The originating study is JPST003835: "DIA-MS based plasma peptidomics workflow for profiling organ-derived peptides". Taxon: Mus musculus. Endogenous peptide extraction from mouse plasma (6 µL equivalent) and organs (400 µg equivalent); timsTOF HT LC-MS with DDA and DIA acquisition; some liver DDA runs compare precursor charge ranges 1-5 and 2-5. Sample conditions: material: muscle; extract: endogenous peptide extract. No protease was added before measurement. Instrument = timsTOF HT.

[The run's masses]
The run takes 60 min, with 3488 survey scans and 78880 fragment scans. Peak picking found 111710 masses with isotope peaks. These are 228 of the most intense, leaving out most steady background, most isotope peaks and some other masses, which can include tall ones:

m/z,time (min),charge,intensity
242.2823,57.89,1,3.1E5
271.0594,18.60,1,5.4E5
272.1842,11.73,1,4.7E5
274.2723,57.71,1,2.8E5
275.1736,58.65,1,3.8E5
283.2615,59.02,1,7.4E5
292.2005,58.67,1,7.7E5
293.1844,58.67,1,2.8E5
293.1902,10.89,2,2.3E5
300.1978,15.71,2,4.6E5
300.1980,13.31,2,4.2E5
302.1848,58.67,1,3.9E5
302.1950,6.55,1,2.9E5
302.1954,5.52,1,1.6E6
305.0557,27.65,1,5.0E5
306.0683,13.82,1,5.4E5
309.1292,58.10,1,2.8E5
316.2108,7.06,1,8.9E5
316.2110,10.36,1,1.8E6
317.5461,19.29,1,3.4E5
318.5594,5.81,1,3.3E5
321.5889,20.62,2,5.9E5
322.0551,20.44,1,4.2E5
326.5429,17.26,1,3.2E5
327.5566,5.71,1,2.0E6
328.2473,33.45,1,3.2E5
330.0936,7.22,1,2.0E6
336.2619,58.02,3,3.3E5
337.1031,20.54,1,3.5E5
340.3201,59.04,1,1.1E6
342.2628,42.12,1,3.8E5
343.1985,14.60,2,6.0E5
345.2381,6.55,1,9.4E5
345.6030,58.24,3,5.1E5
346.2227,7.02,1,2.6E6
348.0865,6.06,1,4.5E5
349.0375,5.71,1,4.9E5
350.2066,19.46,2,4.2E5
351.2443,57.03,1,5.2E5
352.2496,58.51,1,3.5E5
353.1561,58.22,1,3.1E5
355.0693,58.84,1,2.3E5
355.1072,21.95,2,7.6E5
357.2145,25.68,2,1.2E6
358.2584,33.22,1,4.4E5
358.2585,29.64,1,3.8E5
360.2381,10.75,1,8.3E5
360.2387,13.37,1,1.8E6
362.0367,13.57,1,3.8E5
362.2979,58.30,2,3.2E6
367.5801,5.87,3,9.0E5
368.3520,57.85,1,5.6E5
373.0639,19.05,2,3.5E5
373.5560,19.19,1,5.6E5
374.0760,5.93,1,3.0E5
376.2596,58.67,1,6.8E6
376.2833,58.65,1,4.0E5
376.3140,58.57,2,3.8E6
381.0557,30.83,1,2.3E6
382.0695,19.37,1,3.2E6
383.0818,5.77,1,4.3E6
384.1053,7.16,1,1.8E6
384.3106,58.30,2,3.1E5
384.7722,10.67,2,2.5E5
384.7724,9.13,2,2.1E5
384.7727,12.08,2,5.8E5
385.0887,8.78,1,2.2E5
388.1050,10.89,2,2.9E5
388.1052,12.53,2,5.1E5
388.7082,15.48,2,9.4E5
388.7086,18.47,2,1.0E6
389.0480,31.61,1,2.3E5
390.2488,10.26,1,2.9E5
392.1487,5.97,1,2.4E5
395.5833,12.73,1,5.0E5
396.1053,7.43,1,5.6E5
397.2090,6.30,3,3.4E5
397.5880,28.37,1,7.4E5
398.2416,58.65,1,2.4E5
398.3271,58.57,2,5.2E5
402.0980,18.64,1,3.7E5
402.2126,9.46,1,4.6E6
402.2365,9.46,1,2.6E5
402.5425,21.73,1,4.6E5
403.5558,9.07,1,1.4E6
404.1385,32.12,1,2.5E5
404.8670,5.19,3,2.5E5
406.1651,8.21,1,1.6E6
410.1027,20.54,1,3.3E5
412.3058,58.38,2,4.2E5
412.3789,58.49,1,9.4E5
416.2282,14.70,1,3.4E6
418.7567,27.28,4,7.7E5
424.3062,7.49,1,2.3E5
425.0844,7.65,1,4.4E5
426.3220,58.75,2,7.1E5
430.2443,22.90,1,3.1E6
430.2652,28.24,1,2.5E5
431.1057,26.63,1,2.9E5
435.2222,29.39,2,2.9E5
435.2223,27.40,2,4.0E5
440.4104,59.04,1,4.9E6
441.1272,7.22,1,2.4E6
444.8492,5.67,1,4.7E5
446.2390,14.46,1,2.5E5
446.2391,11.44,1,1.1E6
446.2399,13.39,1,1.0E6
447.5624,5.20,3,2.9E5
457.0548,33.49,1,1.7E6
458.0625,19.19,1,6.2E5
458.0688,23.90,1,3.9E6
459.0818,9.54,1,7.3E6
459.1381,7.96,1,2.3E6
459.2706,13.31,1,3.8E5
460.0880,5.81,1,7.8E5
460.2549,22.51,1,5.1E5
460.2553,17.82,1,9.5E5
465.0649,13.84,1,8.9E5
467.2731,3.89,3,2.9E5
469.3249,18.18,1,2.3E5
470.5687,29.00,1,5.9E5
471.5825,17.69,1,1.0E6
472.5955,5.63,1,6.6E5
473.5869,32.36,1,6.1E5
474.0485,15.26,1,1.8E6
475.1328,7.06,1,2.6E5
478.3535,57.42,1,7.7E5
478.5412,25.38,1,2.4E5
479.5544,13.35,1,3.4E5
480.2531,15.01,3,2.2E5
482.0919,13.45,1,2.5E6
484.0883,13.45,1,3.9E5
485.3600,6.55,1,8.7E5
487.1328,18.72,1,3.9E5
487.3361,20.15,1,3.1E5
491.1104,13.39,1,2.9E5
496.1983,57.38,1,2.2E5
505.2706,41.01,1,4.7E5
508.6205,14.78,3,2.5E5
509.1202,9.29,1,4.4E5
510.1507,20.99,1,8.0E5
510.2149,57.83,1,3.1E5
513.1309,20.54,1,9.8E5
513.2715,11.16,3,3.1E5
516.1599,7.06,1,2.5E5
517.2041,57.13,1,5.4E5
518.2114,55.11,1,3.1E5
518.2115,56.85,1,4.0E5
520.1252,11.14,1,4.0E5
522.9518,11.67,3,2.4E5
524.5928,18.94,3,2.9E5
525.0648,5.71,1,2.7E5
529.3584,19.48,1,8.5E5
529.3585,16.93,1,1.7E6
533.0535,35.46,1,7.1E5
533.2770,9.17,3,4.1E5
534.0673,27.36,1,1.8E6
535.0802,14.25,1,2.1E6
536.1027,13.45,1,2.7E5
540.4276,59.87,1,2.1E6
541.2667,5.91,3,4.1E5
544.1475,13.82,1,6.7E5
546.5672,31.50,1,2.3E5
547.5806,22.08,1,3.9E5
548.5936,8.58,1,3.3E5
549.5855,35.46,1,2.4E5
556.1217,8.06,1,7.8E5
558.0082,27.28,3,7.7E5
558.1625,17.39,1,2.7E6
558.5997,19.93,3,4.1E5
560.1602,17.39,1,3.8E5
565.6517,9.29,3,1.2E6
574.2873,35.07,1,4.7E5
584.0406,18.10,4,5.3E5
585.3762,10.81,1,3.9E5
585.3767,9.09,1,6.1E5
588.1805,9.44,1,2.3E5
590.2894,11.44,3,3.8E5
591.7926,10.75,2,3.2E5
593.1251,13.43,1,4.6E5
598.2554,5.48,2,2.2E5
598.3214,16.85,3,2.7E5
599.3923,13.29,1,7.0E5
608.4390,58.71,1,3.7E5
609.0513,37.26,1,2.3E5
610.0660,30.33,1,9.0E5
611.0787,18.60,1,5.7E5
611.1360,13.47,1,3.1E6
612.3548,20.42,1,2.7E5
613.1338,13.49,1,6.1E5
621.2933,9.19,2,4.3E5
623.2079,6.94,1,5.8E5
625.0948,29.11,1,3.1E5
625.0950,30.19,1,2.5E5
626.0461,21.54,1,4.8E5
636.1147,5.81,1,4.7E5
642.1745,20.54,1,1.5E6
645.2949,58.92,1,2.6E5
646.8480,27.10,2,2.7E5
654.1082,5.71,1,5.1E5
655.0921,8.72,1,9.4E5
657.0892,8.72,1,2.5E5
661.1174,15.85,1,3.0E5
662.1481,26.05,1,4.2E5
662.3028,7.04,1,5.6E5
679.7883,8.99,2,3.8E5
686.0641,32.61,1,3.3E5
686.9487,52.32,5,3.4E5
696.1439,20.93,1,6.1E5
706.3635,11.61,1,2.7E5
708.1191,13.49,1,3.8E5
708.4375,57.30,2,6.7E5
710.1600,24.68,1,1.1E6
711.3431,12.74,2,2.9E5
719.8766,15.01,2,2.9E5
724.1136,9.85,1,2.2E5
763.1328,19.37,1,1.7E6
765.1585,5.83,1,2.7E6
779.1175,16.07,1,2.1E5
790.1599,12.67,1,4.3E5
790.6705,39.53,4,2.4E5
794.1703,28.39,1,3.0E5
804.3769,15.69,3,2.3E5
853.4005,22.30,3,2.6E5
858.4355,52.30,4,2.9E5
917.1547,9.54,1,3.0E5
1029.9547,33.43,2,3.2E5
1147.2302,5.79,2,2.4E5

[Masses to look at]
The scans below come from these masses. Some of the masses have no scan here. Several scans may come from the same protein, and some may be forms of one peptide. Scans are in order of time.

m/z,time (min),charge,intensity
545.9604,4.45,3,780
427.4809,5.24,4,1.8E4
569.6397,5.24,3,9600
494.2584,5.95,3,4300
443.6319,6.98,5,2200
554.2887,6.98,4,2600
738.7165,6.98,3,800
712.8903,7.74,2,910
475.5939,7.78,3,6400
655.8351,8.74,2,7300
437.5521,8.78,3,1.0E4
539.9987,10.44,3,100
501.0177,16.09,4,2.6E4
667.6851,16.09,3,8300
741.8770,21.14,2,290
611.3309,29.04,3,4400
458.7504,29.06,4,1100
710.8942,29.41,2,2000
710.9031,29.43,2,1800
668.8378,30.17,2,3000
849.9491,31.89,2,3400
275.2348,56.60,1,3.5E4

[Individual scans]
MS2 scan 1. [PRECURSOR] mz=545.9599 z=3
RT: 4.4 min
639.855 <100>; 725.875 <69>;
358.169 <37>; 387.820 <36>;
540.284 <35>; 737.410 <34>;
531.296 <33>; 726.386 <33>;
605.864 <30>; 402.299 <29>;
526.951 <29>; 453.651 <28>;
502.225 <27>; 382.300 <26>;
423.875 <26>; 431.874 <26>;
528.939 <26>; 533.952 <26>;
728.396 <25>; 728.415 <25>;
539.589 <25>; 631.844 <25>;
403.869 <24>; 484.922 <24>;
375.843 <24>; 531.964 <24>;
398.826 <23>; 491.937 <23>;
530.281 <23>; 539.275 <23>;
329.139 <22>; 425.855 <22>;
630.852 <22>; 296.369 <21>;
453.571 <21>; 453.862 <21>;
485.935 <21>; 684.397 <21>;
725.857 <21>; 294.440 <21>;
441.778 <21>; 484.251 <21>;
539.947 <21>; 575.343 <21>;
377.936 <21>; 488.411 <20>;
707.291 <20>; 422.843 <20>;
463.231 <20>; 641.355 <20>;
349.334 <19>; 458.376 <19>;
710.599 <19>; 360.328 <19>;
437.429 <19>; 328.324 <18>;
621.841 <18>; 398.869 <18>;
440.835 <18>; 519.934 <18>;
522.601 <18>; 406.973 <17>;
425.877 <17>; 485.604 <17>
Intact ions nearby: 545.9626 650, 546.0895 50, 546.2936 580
Best hit: GKGDPKKPRGKMSSY (90%)
From: High mobility group protein B1 (Hmgb1, P63158)
Fragment annotation:
- y8²⁺, 463.231
- y11²⁺, 639.855
- y13²⁺, 725.875
- y13³⁺, 484.251
- y14³⁺, 526.951
- b4, 358.169
- b11²⁺, 575.343
- y11-H2O²⁺, 630.852
- p-H2O³⁺, 539.947
- p-NH3³⁺, 540.284

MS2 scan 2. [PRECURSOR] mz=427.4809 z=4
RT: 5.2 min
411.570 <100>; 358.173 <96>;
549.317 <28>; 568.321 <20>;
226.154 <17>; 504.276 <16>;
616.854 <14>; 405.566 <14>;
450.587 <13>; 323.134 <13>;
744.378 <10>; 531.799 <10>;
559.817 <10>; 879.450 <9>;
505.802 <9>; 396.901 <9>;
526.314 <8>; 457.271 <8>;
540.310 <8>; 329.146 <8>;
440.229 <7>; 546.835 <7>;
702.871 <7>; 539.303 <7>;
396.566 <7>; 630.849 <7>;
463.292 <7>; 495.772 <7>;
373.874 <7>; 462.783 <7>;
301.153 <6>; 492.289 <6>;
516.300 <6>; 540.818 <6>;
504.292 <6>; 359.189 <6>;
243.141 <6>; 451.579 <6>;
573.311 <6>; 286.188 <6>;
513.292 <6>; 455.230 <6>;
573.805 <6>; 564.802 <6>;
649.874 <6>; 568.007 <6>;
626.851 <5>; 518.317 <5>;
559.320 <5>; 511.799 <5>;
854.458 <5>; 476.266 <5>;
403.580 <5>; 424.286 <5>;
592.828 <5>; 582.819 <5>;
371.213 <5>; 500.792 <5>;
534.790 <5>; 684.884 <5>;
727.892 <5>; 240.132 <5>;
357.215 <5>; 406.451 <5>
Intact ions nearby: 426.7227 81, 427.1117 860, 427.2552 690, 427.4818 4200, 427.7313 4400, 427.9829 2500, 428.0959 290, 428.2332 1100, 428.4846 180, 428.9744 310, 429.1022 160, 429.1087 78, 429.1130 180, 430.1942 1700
Best hit: GKGDPKKPRGKMSSYA (90%)
From: High mobility group protein B1 (Hmgb1, P63158)
Fragment annotation:
- y11²⁺, 626.851
- y12³⁺, 450.587
- b3, 243.141
- b4, 358.173
- b5, 455.230
- b14²⁺, 727.892

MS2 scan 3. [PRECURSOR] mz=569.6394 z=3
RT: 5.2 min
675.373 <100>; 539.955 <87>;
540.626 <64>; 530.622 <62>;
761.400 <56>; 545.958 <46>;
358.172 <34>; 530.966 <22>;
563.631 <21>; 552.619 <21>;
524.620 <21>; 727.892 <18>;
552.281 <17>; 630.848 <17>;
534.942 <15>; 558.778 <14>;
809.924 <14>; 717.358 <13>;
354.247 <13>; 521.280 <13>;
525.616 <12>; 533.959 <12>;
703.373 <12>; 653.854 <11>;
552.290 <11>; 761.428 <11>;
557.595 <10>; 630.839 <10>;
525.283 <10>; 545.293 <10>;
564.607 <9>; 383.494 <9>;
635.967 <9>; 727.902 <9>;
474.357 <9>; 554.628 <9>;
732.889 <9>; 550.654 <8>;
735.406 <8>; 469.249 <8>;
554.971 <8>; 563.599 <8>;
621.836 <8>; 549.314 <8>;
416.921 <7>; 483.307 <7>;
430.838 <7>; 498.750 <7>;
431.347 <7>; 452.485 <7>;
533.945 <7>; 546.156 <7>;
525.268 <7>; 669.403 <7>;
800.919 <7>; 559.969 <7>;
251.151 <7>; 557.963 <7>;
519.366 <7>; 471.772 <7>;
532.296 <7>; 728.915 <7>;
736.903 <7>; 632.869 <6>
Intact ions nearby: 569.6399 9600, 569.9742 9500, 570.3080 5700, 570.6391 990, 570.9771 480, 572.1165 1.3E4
Compared with scan 1, this peptide measures about 71.04 Da heavier. Shared peaks include that scan's b4. Moved by the same mass, divided by the ion's charge: that scan's y8²⁺ to 498.750 (y9²⁺ here), y11²⁺ to 675.373 (y12²⁺ here), y13²⁺ to 761.400 (y14²⁺ here).
Best hit: GKGDPKKPRGKMSSYA (90%)
From: High mobility group protein B1 (Hmgb1, P63158)
Fragment annotation:
- y9²⁺, 498.750
- y12²⁺, 675.373
- y13²⁺, 732.889
- y14²⁺, 761.400
- b4, 358.172
- b14²⁺, 727.902
- b15-NH3²⁺, 800.919
- p-H2O³⁺, 563.631

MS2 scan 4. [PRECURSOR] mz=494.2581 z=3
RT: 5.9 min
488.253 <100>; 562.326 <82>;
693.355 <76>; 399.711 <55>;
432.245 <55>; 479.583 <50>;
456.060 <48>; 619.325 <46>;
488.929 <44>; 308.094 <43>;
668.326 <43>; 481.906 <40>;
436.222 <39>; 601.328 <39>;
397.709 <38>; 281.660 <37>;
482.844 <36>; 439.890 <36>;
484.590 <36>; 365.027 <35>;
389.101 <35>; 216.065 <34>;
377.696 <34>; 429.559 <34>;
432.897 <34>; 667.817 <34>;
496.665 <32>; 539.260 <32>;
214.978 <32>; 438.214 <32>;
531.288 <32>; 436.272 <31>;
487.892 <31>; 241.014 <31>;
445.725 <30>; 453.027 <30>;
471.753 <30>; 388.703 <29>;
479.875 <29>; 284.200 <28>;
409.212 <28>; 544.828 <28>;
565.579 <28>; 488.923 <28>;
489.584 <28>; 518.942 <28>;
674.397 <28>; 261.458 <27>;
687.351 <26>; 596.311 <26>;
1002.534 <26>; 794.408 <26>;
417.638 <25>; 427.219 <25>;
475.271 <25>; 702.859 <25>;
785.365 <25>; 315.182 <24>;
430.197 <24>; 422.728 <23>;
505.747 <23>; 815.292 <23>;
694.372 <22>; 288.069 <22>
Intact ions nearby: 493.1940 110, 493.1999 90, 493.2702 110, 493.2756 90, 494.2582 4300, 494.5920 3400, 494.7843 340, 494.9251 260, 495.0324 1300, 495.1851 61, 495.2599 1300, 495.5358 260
Best hit: SERWKTMSAKEK (90%)
From: High mobility group protein B1 (Hmgb1, P63158) (or a close relative)
Fragment annotation:
- y5, 562.326
- y5²⁺, 281.660
- y6, 693.355
- y7, 794.408
- y7²⁺, 397.709
- b5, 687.351
- b9²⁺, 539.260
- b11²⁺, 667.817
- y7-H2O²⁺, 388.703
- p-H2O³⁺, 488.253

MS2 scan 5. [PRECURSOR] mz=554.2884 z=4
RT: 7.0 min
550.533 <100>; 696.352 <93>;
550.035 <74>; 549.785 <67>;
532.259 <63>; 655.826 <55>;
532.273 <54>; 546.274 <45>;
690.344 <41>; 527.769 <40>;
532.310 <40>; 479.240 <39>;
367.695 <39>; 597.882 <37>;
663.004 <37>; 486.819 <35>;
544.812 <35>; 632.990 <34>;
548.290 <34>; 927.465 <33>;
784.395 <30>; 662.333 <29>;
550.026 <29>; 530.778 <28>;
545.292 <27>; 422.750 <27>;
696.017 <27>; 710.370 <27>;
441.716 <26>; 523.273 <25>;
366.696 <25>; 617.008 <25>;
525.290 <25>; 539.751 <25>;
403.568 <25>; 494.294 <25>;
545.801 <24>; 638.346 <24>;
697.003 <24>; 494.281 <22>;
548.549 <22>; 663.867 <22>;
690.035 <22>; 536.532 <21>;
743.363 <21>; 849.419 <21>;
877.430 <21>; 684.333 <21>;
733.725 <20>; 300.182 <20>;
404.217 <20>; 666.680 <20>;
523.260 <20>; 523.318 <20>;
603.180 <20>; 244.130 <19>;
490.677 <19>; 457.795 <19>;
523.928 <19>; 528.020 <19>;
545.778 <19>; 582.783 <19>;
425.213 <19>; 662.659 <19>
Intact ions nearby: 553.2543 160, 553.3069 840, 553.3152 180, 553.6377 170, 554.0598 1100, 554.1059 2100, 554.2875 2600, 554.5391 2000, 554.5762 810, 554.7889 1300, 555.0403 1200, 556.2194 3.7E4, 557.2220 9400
Best hit: KTMSAKEKGKFEDMAKADKA (90%)
From: High mobility group protein B1 (Hmgb1, P63158)
Fragment annotation:
- y4, 404.217
- y5, 532.310
- y7²⁺, 367.695
- y8, 849.419
- y8²⁺, 425.213
- y12²⁺, 655.826
- y14²⁺, 784.395
- y14³⁺, 523.260
- y17²⁺, 927.465
- y18³⁺, 662.333
- y19³⁺, 696.017
- p-H2O⁴⁺, 549.785
- p-NH3⁴⁺, 550.026
- p-H2O⁴⁺ M+1, 550.035

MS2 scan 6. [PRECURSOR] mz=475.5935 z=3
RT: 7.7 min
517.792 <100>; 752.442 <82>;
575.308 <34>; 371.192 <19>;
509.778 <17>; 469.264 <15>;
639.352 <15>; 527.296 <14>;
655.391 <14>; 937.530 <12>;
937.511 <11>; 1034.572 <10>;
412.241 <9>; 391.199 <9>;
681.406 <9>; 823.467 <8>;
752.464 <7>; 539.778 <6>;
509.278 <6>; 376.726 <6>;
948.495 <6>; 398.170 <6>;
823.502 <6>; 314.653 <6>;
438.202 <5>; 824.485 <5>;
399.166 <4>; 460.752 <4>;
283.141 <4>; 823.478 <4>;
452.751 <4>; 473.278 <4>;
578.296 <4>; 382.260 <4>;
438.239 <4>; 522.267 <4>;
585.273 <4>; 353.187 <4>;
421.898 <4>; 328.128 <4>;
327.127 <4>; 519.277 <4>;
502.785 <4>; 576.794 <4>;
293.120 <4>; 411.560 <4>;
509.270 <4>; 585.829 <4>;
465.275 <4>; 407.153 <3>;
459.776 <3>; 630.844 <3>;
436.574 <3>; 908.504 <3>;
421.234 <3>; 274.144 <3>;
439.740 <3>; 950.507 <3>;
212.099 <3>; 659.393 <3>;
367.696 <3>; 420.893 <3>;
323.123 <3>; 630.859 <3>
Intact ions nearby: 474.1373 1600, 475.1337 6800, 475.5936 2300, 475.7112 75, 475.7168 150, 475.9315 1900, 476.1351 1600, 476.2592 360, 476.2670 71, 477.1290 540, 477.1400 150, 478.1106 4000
Best hit: FKDPNAPKRPPSA (99%)
From: High mobility group protein B1 (Hmgb1, P63158)
Fragment annotation:
- y3, 274.144
- y4, 371.192
- y5, 527.296
- y6, 655.391
- y7, 752.442
- y7²⁺, 376.726
- y8, 823.478
- y8²⁺, 412.241
- y9, 937.530
- y9²⁺, 469.264
- y10, 1034.572
- y10²⁺, 517.792
- y11²⁺, 575.308
- y12²⁺, 639.352
- b3, 391.199
- y4-H2O, 353.187
- y5-H2O, 509.278
- y9-NH3²⁺, 460.752
- y12-NH3²⁺, 630.844
- b5-NH3, 585.273
- b9-NH3²⁺, 519.277
- int PNA, 283.141
- int DPNA, 398.170

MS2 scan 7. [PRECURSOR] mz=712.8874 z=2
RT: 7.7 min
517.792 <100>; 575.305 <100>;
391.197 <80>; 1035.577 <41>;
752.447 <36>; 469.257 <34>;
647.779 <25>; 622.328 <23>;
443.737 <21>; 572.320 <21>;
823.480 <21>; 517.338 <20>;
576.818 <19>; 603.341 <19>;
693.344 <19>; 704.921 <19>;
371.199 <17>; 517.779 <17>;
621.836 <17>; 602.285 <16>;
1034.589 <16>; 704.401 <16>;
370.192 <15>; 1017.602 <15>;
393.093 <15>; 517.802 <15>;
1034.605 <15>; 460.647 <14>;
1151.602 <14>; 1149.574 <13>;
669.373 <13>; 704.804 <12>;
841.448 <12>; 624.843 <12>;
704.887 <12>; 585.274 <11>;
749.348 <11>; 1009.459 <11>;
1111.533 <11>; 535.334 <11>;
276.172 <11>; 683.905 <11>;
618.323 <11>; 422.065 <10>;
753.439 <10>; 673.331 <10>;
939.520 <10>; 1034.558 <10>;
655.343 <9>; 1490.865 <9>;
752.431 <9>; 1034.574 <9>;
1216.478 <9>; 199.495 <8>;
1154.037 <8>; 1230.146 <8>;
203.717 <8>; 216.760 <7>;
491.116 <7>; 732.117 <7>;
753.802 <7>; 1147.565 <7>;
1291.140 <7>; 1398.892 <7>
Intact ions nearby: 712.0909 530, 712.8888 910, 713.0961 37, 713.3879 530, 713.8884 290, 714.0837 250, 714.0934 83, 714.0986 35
Same neutral mass as scan 6, at another charge and at about the same time. The peaks in common include scan 6's b3, y4, y7, y8, y9²⁺, y10, y10²⁺ and y11²⁺.
Best hit: FKDPNAPKRPPSA (99%)
From: High mobility group protein B1 (Hmgb1, P63158)
Fragment annotation:
- y4, 371.199
- y7, 752.447
- y8, 823.480
- y9²⁺, 469.257
- y10, 1034.574
- y10²⁺, 517.792
- y11²⁺, 575.305
- b2, 276.172
- b3, 391.197
- b5, 602.285
- b6, 673.331
- b11²⁺, 624.843
- b5-NH3, 585.274

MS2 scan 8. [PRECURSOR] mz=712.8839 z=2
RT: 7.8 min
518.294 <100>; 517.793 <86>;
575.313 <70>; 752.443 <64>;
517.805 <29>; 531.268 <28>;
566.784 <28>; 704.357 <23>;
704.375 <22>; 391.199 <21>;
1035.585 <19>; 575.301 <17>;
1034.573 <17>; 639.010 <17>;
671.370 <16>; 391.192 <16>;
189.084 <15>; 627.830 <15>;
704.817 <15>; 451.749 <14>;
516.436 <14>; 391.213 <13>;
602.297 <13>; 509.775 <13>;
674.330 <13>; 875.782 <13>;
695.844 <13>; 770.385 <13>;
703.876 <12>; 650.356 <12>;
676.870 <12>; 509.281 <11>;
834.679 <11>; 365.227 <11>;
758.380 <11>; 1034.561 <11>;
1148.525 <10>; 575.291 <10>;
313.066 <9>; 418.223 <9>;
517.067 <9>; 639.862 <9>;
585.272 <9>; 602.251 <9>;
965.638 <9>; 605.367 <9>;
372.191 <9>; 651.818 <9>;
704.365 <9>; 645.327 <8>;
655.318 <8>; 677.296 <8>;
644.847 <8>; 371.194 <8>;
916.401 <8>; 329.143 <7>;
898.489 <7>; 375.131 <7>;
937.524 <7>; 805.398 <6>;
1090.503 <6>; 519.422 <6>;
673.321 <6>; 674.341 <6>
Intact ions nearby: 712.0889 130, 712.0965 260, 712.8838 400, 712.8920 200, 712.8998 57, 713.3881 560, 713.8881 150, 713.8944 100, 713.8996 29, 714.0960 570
The same neutral mass as scan 6, in a different charge state and at about the same time. Shared peaks include scan 6's b3, y4, y7, y9, y10, y10²⁺ and y11²⁺.
Best hit: FKDPNAPKRPPSA (99%)
From: High mobility group protein B1 (Hmgb1, P63158)
Fragment annotation:
- y4, 371.194
- y7, 752.443
- y9, 937.524
- y10, 1034.573
- y10²⁺, 517.793
- y11²⁺, 575.301
- b3, 391.199
- b5, 602.297
- b7, 770.385
- b8, 898.489
- y5-H2O, 509.281
- b5-NH3, 585.272
- b6-H2O, 655.318
- p-H2O²⁺, 703.876
- p-NH3²⁺, 704.375
- y10²⁺ M+1, 518.294
- y10 M+1, 1035.585

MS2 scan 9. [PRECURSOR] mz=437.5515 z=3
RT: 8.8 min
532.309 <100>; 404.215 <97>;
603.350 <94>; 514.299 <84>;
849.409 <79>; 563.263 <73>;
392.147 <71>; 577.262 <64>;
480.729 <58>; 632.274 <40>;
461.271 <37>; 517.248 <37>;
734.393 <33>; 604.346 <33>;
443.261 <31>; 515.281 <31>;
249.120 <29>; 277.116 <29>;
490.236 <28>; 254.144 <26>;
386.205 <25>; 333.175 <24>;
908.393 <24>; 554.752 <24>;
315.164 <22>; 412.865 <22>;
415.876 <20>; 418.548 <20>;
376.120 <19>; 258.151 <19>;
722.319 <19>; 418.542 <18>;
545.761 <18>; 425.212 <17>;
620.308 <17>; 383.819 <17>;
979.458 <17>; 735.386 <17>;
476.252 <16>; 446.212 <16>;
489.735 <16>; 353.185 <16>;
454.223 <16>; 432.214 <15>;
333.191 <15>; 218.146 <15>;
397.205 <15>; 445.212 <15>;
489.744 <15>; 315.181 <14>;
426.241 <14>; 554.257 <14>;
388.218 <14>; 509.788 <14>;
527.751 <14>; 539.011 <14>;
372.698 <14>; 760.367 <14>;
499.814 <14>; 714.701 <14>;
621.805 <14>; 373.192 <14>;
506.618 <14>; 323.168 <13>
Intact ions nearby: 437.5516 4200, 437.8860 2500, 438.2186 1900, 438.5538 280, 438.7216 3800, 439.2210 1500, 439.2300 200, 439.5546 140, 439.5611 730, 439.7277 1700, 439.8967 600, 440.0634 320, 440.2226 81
Relative to scan 5, the neutral mass is about 903.49 Da lighter. Recurring here: that scan's y4, y5, y8 and y8²⁺.
Best hit: GKFEDMAKADKA (99%)
From: High mobility group protein B1 (Hmgb1, P63158)
Fragment annotation:
- y2, 218.146
- y3, 333.175
- y4, 404.215
- y5, 532.309
- y6, 603.350
- y7, 734.393
- y8, 849.409
- y8²⁺, 425.212
- y10²⁺, 563.263
- y11³⁺, 418.542
- b3, 333.191
- b5, 577.262
- b8²⁺, 454.223
- b9²⁺, 489.735
- y3-H2O, 315.164
- y4-H2O, 386.205
- y5-H2O, 514.299
- y5-NH3, 515.281
- y10-H2O²⁺, 554.257
- y10-NH3²⁺, 554.752
- b3-H2O, 315.181
- b4-NH3, 445.212
- b9-H2O²⁺, 480.729
- int FE, 277.116
- int EDM, 376.120
- int FED, 392.147
- int KADK, 443.261

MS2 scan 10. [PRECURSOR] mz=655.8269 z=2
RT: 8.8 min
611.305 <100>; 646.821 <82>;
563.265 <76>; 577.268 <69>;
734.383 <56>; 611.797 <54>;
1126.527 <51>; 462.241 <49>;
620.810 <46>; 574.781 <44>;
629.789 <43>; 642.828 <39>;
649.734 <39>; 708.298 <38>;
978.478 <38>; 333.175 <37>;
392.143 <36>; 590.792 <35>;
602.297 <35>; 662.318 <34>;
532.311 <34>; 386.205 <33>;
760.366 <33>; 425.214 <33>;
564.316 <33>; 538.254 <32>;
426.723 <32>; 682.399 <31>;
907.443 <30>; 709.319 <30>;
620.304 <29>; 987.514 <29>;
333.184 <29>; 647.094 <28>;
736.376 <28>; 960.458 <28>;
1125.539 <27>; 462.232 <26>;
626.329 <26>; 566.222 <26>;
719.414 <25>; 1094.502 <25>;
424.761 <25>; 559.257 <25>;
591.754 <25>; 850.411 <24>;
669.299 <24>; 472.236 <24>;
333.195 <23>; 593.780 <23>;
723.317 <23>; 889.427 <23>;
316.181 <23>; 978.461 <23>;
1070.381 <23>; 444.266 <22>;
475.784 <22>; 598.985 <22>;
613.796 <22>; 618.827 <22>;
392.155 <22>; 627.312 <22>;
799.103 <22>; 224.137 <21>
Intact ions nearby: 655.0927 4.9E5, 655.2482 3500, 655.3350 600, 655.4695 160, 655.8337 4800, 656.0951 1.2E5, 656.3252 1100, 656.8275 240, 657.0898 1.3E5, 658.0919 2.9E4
The same neutral mass as scan 9, at another charge and at about the same time. The peaks in common include scan 9's b3, b5, y3, y5, y7, y8²⁺ and y10²⁺.
Best hit: GKFEDMAKADKA (95%)
From: High mobility group protein B1 (Hmgb1, P63158)
Fragment annotation:
- y3, 333.175
- y5, 532.311
- y7, 734.383
- y8²⁺, 425.214
- y9, 978.461
- y10, 1125.539
- y10²⁺, 563.265
- y11²⁺, 627.312
- b3, 333.195
- b4, 462.232
- b5, 577.268
- b6, 708.298
- b8, 907.443
- b9, 978.478
- b11²⁺, 611.305
- y4-H2O, 386.205
- b5-H2O, 559.257
- b8-H2O, 889.427
- b9-H2O, 960.458
- b10-H2O²⁺, 538.254
- b11-H2O²⁺, 602.297
- p-H2O²⁺, 646.821

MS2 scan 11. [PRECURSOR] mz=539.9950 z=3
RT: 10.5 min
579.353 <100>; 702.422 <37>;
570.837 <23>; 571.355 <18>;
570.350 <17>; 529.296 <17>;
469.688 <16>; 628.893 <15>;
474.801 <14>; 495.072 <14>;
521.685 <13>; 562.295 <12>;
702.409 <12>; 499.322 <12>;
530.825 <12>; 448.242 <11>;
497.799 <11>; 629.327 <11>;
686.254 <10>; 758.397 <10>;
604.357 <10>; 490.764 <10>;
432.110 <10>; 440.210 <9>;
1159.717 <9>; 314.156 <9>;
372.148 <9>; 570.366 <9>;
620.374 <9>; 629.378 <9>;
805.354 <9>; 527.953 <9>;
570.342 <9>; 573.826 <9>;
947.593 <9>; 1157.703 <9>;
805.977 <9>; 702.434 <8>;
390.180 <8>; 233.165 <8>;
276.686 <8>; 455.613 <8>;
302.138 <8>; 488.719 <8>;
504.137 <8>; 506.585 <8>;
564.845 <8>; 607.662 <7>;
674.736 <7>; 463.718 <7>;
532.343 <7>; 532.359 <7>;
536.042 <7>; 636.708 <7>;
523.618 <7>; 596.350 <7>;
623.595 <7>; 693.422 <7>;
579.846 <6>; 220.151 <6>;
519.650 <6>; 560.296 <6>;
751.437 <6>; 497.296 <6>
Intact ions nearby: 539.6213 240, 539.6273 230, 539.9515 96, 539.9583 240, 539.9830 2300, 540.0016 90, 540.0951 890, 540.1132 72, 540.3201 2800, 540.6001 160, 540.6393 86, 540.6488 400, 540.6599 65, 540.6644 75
Best hit: TIFVPNTGKKSGKLK (90%)
From: Non-selective voltage-gated ion channel VDAC3 (Vdac3, Q60931)
Fragment annotation:
- y5, 532.343
- y10²⁺, 530.825
- y11, 1157.703
- y11²⁺, 579.353
- y12²⁺, 628.893
- y13²⁺, 702.422
- y11-H2O²⁺, 570.350
- y11-NH3²⁺, 570.837
- y12-NH3²⁺, 620.374
- y13-H2O²⁺, 693.422

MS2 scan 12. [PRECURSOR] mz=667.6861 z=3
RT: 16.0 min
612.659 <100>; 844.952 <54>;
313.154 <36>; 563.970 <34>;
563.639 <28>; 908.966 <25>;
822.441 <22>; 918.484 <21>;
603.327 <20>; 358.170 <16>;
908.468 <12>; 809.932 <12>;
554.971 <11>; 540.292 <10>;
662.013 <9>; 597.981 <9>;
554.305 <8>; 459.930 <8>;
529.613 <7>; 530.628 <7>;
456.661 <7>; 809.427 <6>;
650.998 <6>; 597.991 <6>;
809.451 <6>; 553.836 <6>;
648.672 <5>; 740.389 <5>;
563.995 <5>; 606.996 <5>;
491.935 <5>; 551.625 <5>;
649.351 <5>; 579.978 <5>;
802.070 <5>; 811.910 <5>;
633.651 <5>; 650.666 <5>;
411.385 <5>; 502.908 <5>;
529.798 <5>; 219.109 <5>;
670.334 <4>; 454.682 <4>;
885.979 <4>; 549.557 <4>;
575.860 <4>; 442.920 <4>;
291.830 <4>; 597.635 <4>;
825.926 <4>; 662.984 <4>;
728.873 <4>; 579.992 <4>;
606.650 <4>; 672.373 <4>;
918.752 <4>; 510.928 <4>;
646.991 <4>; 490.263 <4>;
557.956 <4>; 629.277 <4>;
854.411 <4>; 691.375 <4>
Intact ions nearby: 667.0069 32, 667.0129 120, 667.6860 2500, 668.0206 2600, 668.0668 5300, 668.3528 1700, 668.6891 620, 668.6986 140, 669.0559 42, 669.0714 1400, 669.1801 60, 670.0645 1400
Against scan 3, this peptide measures about 294.14 Da heavier. The peaks in common include scan 3's b4. Moved by the same mass, divided by the ion's charge: scan 3's y12²⁺ to 822.441 (y14²⁺ here), y14²⁺ to 908.468 (y16²⁺ here).
Best hit: GKGDPKKPRGKMSSYAFF (90%)
From: High mobility group protein B1 (Hmgb1, P63158)
Fragment annotation:
- y2, 313.154
- y14²⁺, 822.441
- y16²⁺, 908.468
- b4, 358.170
- b15²⁺, 809.427
- b16²⁺, 844.952
- b17²⁺, 918.484
- b5-H2O²⁺, 219.109
- p-NH3³⁺, 662.013
- b15²⁺ M+1, 809.932
- y16²⁺ M+1, 908.966

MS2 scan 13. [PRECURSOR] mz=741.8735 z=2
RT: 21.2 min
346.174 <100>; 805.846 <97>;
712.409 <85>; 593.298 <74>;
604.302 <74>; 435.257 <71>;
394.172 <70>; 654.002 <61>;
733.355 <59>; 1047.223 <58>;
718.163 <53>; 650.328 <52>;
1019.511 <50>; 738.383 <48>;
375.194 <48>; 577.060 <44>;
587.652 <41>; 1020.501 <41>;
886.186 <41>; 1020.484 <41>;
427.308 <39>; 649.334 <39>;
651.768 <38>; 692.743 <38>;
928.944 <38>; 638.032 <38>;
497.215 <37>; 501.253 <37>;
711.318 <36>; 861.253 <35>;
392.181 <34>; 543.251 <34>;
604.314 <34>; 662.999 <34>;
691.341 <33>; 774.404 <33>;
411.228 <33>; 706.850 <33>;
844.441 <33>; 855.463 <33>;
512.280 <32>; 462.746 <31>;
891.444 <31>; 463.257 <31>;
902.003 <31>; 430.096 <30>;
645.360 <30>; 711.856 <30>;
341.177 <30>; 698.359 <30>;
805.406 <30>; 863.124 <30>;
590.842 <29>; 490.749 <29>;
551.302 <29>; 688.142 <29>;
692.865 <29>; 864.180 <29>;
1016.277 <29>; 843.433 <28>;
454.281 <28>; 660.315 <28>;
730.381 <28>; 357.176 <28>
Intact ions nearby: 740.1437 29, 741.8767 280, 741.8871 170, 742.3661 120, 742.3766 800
Best hit: LSYVESISSAAKNN (90%)
From: NEDD8 ultimate buster 1 (Nub1, P54729)
Fragment annotation:
- y6, 604.302
- y7, 691.341
- y7²⁺, 346.174
- y10, 1020.501
- b4, 463.257
- b7-H2O, 774.404
- b10-H2O, 1019.511

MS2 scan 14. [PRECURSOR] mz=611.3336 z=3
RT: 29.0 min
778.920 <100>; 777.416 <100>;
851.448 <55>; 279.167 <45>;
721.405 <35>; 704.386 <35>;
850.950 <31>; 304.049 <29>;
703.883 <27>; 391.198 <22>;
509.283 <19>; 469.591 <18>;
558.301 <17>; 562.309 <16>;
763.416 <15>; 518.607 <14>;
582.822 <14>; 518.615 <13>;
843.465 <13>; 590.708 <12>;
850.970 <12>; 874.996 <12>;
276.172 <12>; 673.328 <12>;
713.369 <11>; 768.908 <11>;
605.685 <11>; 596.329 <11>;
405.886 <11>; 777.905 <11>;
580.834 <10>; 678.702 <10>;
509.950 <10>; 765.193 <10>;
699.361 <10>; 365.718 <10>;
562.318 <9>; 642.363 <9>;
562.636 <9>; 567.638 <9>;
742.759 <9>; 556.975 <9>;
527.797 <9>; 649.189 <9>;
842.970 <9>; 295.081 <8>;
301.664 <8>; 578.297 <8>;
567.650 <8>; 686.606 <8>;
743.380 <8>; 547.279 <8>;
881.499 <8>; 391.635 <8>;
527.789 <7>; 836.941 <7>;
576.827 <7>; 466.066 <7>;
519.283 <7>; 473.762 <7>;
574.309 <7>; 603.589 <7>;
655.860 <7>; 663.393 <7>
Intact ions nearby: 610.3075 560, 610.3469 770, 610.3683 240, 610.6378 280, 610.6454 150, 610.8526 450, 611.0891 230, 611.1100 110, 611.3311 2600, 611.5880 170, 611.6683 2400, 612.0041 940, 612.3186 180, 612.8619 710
Compared with scan 7, this peptide measures about 407.22 Da heavier. Recurring here: scan 7's b2, b3 and b6. Shifted by that mass, divided by the ion's charge: that scan's y10²⁺ to 721.405 (y13²⁺ here), y11²⁺ to 778.920 (y14²⁺ here).
Best hit: FKDPNAPKRPPSAFFL (99%)
From: High mobility group protein B1 (Hmgb1, P63158)
Fragment annotation:
- y2, 279.167
- y13²⁺, 721.405
- y14²⁺, 778.920
- y15²⁺, 842.970
- y15³⁺, 562.309
- b2, 276.172
- b3, 391.198
- b6, 673.328
- b9²⁺, 527.797
- b13²⁺, 703.883
- b14²⁺, 777.416
- b15²⁺, 850.950
- b9-NH3²⁺, 519.283
- b14-NH3²⁺, 768.908
- int PKRPPS, 663.393
- b13²⁺ M+1, 704.386
- y15²⁺ M+1, 843.465
- b15²⁺ M+1, 851.448

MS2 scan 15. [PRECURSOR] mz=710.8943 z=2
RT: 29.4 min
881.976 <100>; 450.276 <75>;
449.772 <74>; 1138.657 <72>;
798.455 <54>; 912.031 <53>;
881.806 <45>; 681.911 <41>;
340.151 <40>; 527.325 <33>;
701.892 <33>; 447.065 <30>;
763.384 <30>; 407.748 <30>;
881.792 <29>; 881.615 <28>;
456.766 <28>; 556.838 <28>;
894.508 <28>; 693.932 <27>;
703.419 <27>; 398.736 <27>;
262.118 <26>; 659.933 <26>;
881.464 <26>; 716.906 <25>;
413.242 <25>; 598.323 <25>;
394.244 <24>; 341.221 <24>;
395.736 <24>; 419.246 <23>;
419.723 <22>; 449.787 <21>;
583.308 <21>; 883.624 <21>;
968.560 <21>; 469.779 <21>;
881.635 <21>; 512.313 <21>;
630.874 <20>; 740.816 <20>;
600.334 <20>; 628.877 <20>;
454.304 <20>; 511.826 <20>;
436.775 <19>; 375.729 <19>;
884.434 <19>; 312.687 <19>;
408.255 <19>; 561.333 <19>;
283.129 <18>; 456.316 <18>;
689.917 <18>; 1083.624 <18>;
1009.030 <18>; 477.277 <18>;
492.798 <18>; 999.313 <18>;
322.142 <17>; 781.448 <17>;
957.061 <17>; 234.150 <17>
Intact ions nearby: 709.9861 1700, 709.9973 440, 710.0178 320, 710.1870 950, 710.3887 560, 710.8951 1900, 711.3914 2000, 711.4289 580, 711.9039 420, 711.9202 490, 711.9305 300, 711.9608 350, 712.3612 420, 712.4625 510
Best hit: AKVNNASLIGLGYT (90%)
From: Non-selective voltage-gated ion channel VDAC3 (Vdac3, Q60931)
Fragment annotation:
- y2, 283.129
- y3, 340.151
- y9, 894.508
- b6, 598.323
- b8, 798.455
- b10, 968.560
- b12, 1138.657
- y3-H2O, 322.142
- p-H2O²⁺, 701.892

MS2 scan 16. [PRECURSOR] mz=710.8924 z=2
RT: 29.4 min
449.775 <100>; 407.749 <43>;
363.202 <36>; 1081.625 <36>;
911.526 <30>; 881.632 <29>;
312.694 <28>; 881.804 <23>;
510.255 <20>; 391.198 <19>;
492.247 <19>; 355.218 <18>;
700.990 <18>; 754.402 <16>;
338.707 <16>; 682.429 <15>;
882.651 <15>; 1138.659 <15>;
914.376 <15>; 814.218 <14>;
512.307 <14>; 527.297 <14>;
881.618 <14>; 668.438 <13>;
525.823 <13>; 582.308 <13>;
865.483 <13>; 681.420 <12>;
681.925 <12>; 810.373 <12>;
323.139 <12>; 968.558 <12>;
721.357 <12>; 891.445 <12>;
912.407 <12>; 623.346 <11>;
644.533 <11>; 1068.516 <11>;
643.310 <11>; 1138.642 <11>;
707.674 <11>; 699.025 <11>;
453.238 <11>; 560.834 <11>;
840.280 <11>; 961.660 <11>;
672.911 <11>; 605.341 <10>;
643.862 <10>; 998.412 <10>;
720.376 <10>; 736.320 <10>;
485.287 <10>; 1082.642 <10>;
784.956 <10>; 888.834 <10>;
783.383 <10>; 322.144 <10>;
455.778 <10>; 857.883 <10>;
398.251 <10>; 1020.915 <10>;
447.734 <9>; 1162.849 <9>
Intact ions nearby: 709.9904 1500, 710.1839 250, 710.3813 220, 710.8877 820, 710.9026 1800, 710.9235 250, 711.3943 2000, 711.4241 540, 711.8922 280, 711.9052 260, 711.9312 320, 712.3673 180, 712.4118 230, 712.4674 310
Best hit: AKVNNASLIGLGYT (90%)
From: Non-selective voltage-gated ion channel VDAC3 (Vdac3, Q60931)
Fragment annotation:
- y4, 453.238
- y5, 510.255
- y6, 623.346
- b5, 527.297
- b9, 911.526
- b10, 968.558
- b11, 1081.625
- b12, 1138.659
- y3-H2O, 322.144
- y5-H2O, 492.247
- y6-H2O, 605.341
- b12-H2O²⁺, 560.834

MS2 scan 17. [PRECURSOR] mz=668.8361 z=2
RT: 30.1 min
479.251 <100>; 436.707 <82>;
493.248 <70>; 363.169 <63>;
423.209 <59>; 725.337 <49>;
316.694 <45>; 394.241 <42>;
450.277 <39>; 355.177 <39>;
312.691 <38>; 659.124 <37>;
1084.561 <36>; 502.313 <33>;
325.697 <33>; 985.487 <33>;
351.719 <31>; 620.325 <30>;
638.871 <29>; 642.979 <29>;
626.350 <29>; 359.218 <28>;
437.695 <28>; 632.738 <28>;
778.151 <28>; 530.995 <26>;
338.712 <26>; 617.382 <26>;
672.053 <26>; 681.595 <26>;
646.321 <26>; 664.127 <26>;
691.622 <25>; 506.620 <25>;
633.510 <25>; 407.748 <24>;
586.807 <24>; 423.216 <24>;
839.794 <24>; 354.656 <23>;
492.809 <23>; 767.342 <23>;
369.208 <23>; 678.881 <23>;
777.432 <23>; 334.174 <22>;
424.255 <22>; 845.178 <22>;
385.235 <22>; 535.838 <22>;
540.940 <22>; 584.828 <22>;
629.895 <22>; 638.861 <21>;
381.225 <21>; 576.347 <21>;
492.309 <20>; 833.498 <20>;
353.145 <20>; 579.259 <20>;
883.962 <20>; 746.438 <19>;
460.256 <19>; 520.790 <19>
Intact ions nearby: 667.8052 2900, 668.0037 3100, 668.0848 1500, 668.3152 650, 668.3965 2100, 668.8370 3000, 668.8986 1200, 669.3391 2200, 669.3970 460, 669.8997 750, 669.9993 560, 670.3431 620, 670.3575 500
Best hit: RTHSDQFLVSF (90%)
From: ATP synthase F(1) complex subunit gamma, mitochondrial (Atp5f1c, Q91VR2)
Fragment annotation:
- b6, 725.337
- b6²⁺, 363.169
- b7²⁺, 436.707
- b8, 985.487
- b8²⁺, 493.248
- b9, 1084.561
- y3-H2O, 334.174
- b6-NH3²⁺, 354.656

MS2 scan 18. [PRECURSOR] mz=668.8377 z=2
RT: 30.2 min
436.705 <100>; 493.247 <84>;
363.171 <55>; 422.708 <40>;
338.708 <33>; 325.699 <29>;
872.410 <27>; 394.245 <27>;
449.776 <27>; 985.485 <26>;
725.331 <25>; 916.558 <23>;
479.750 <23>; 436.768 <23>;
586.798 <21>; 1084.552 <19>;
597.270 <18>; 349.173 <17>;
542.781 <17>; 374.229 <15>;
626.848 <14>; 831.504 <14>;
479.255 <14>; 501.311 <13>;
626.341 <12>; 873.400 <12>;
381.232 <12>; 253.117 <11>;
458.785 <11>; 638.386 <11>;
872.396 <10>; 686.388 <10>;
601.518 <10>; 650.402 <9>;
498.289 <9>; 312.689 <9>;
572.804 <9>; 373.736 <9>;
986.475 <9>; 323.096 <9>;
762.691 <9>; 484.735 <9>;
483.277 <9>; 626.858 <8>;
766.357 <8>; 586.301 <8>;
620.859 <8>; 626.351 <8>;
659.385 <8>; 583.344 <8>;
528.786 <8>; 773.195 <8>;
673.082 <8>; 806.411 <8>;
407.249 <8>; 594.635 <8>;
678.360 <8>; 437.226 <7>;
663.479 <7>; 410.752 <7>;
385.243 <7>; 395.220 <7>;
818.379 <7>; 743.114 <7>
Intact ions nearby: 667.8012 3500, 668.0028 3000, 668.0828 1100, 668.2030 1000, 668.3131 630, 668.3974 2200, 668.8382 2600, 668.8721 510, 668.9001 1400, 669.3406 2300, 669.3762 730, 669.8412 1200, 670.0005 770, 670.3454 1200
The same precursor as scan 17 and at about the same time. Recurring here: scan 17's b6, b6²⁺, b7²⁺, b8, b8²⁺ and b9.
Best hit: RTHSDQFLVSF (99%)
From: ATP synthase F(1) complex subunit gamma, mitochondrial (Atp5f1c, Q91VR2)
Fragment annotation:
- y2, 253.117
- b3, 395.220
- b5, 597.270
- b6, 725.331
- b6²⁺, 363.171
- b7, 872.396
- b7²⁺, 436.705
- b8, 985.485
- b8²⁺, 493.247
- b9, 1084.552
- b9²⁺, 542.781
- b10²⁺, 586.301
- b8-NH3²⁺, 484.735

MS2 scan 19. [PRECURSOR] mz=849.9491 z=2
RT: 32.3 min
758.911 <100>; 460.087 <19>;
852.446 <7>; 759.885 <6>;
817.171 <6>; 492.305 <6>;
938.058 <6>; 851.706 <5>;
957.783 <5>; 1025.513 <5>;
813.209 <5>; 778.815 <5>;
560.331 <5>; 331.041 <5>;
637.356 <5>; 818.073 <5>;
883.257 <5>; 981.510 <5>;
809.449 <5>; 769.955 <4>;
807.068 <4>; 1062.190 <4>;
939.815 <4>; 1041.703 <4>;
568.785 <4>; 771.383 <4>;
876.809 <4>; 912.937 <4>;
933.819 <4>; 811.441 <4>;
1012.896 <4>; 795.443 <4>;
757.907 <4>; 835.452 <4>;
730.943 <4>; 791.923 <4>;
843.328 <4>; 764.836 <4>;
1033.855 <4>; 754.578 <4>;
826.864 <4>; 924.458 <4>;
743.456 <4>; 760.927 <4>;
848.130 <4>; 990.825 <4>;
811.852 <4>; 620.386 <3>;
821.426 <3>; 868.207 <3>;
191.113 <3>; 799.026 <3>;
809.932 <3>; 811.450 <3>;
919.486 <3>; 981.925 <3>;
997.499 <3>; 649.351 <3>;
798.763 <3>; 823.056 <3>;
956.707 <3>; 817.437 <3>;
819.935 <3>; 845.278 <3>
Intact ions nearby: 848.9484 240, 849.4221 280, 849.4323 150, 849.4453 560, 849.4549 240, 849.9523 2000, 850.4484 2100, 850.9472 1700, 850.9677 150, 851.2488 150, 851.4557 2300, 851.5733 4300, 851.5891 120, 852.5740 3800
Best hit: not identified

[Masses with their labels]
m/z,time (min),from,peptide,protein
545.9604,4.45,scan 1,GKGDPKKPRGKMSSY,Hmgb1
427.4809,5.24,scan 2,GKGDPKKPRGKMSSYA,Hmgb1
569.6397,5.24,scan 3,GKGDPKKPRGKMSSYA,Hmgb1
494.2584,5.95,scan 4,SERWKTMSAKEK,Hmgb1 (or a close relative)
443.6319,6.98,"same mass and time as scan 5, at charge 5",KTMSAKEKGKFEDMAKADKA,Hmgb1
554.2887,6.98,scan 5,KTMSAKEKGKFEDMAKADKA,Hmgb1
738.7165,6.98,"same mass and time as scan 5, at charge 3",KTMSAKEKGKFEDMAKADKA,Hmgb1
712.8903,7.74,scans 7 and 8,FKDPNAPKRPPSA,Hmgb1
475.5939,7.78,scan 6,FKDPNAPKRPPSA,Hmgb1
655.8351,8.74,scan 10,GKFEDMAKADKA,Hmgb1
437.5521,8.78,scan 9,GKFEDMAKADKA,Hmgb1
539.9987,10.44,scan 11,TIFVPNTGKKSGKLK,Vdac3
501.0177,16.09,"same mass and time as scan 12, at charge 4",GKGDPKKPRGKMSSYAFF,Hmgb1
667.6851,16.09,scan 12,GKGDPKKPRGKMSSYAFF,Hmgb1
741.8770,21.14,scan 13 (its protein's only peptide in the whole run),LSYVESISSAAKNN,Nub1 (rests on one peptide)
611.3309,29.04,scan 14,FKDPNAPKRPPSAFFL,Hmgb1
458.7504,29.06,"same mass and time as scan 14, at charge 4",FKDPNAPKRPPSAFFL,Hmgb1
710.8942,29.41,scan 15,AKVNNASLIGLGYT,Vdac3
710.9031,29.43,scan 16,AKVNNASLIGLGYT,Vdac3
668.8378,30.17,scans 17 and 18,RTHSDQFLVSF,Atp5f1c
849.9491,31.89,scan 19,unlabelled,-
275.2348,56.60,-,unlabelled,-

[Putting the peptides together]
- Scans 1, 2, 3, 4, 5, 6, 7, 8, 9, 10, 12 and 14: 8 peptides of High mobility group protein B1 (Hmgb1, P63158). These scans cover residues 2-19, 46-69 and 89-104 of its 215 residues. 1 of the peptides could also come from a close relative.
- Scans 11, 15 and 16: 2 peptides of Non-selective voltage-gated ion channel VDAC3 (Vdac3, Q60931). These scans cover residues 101-115 and 235-248 of its 283 residues.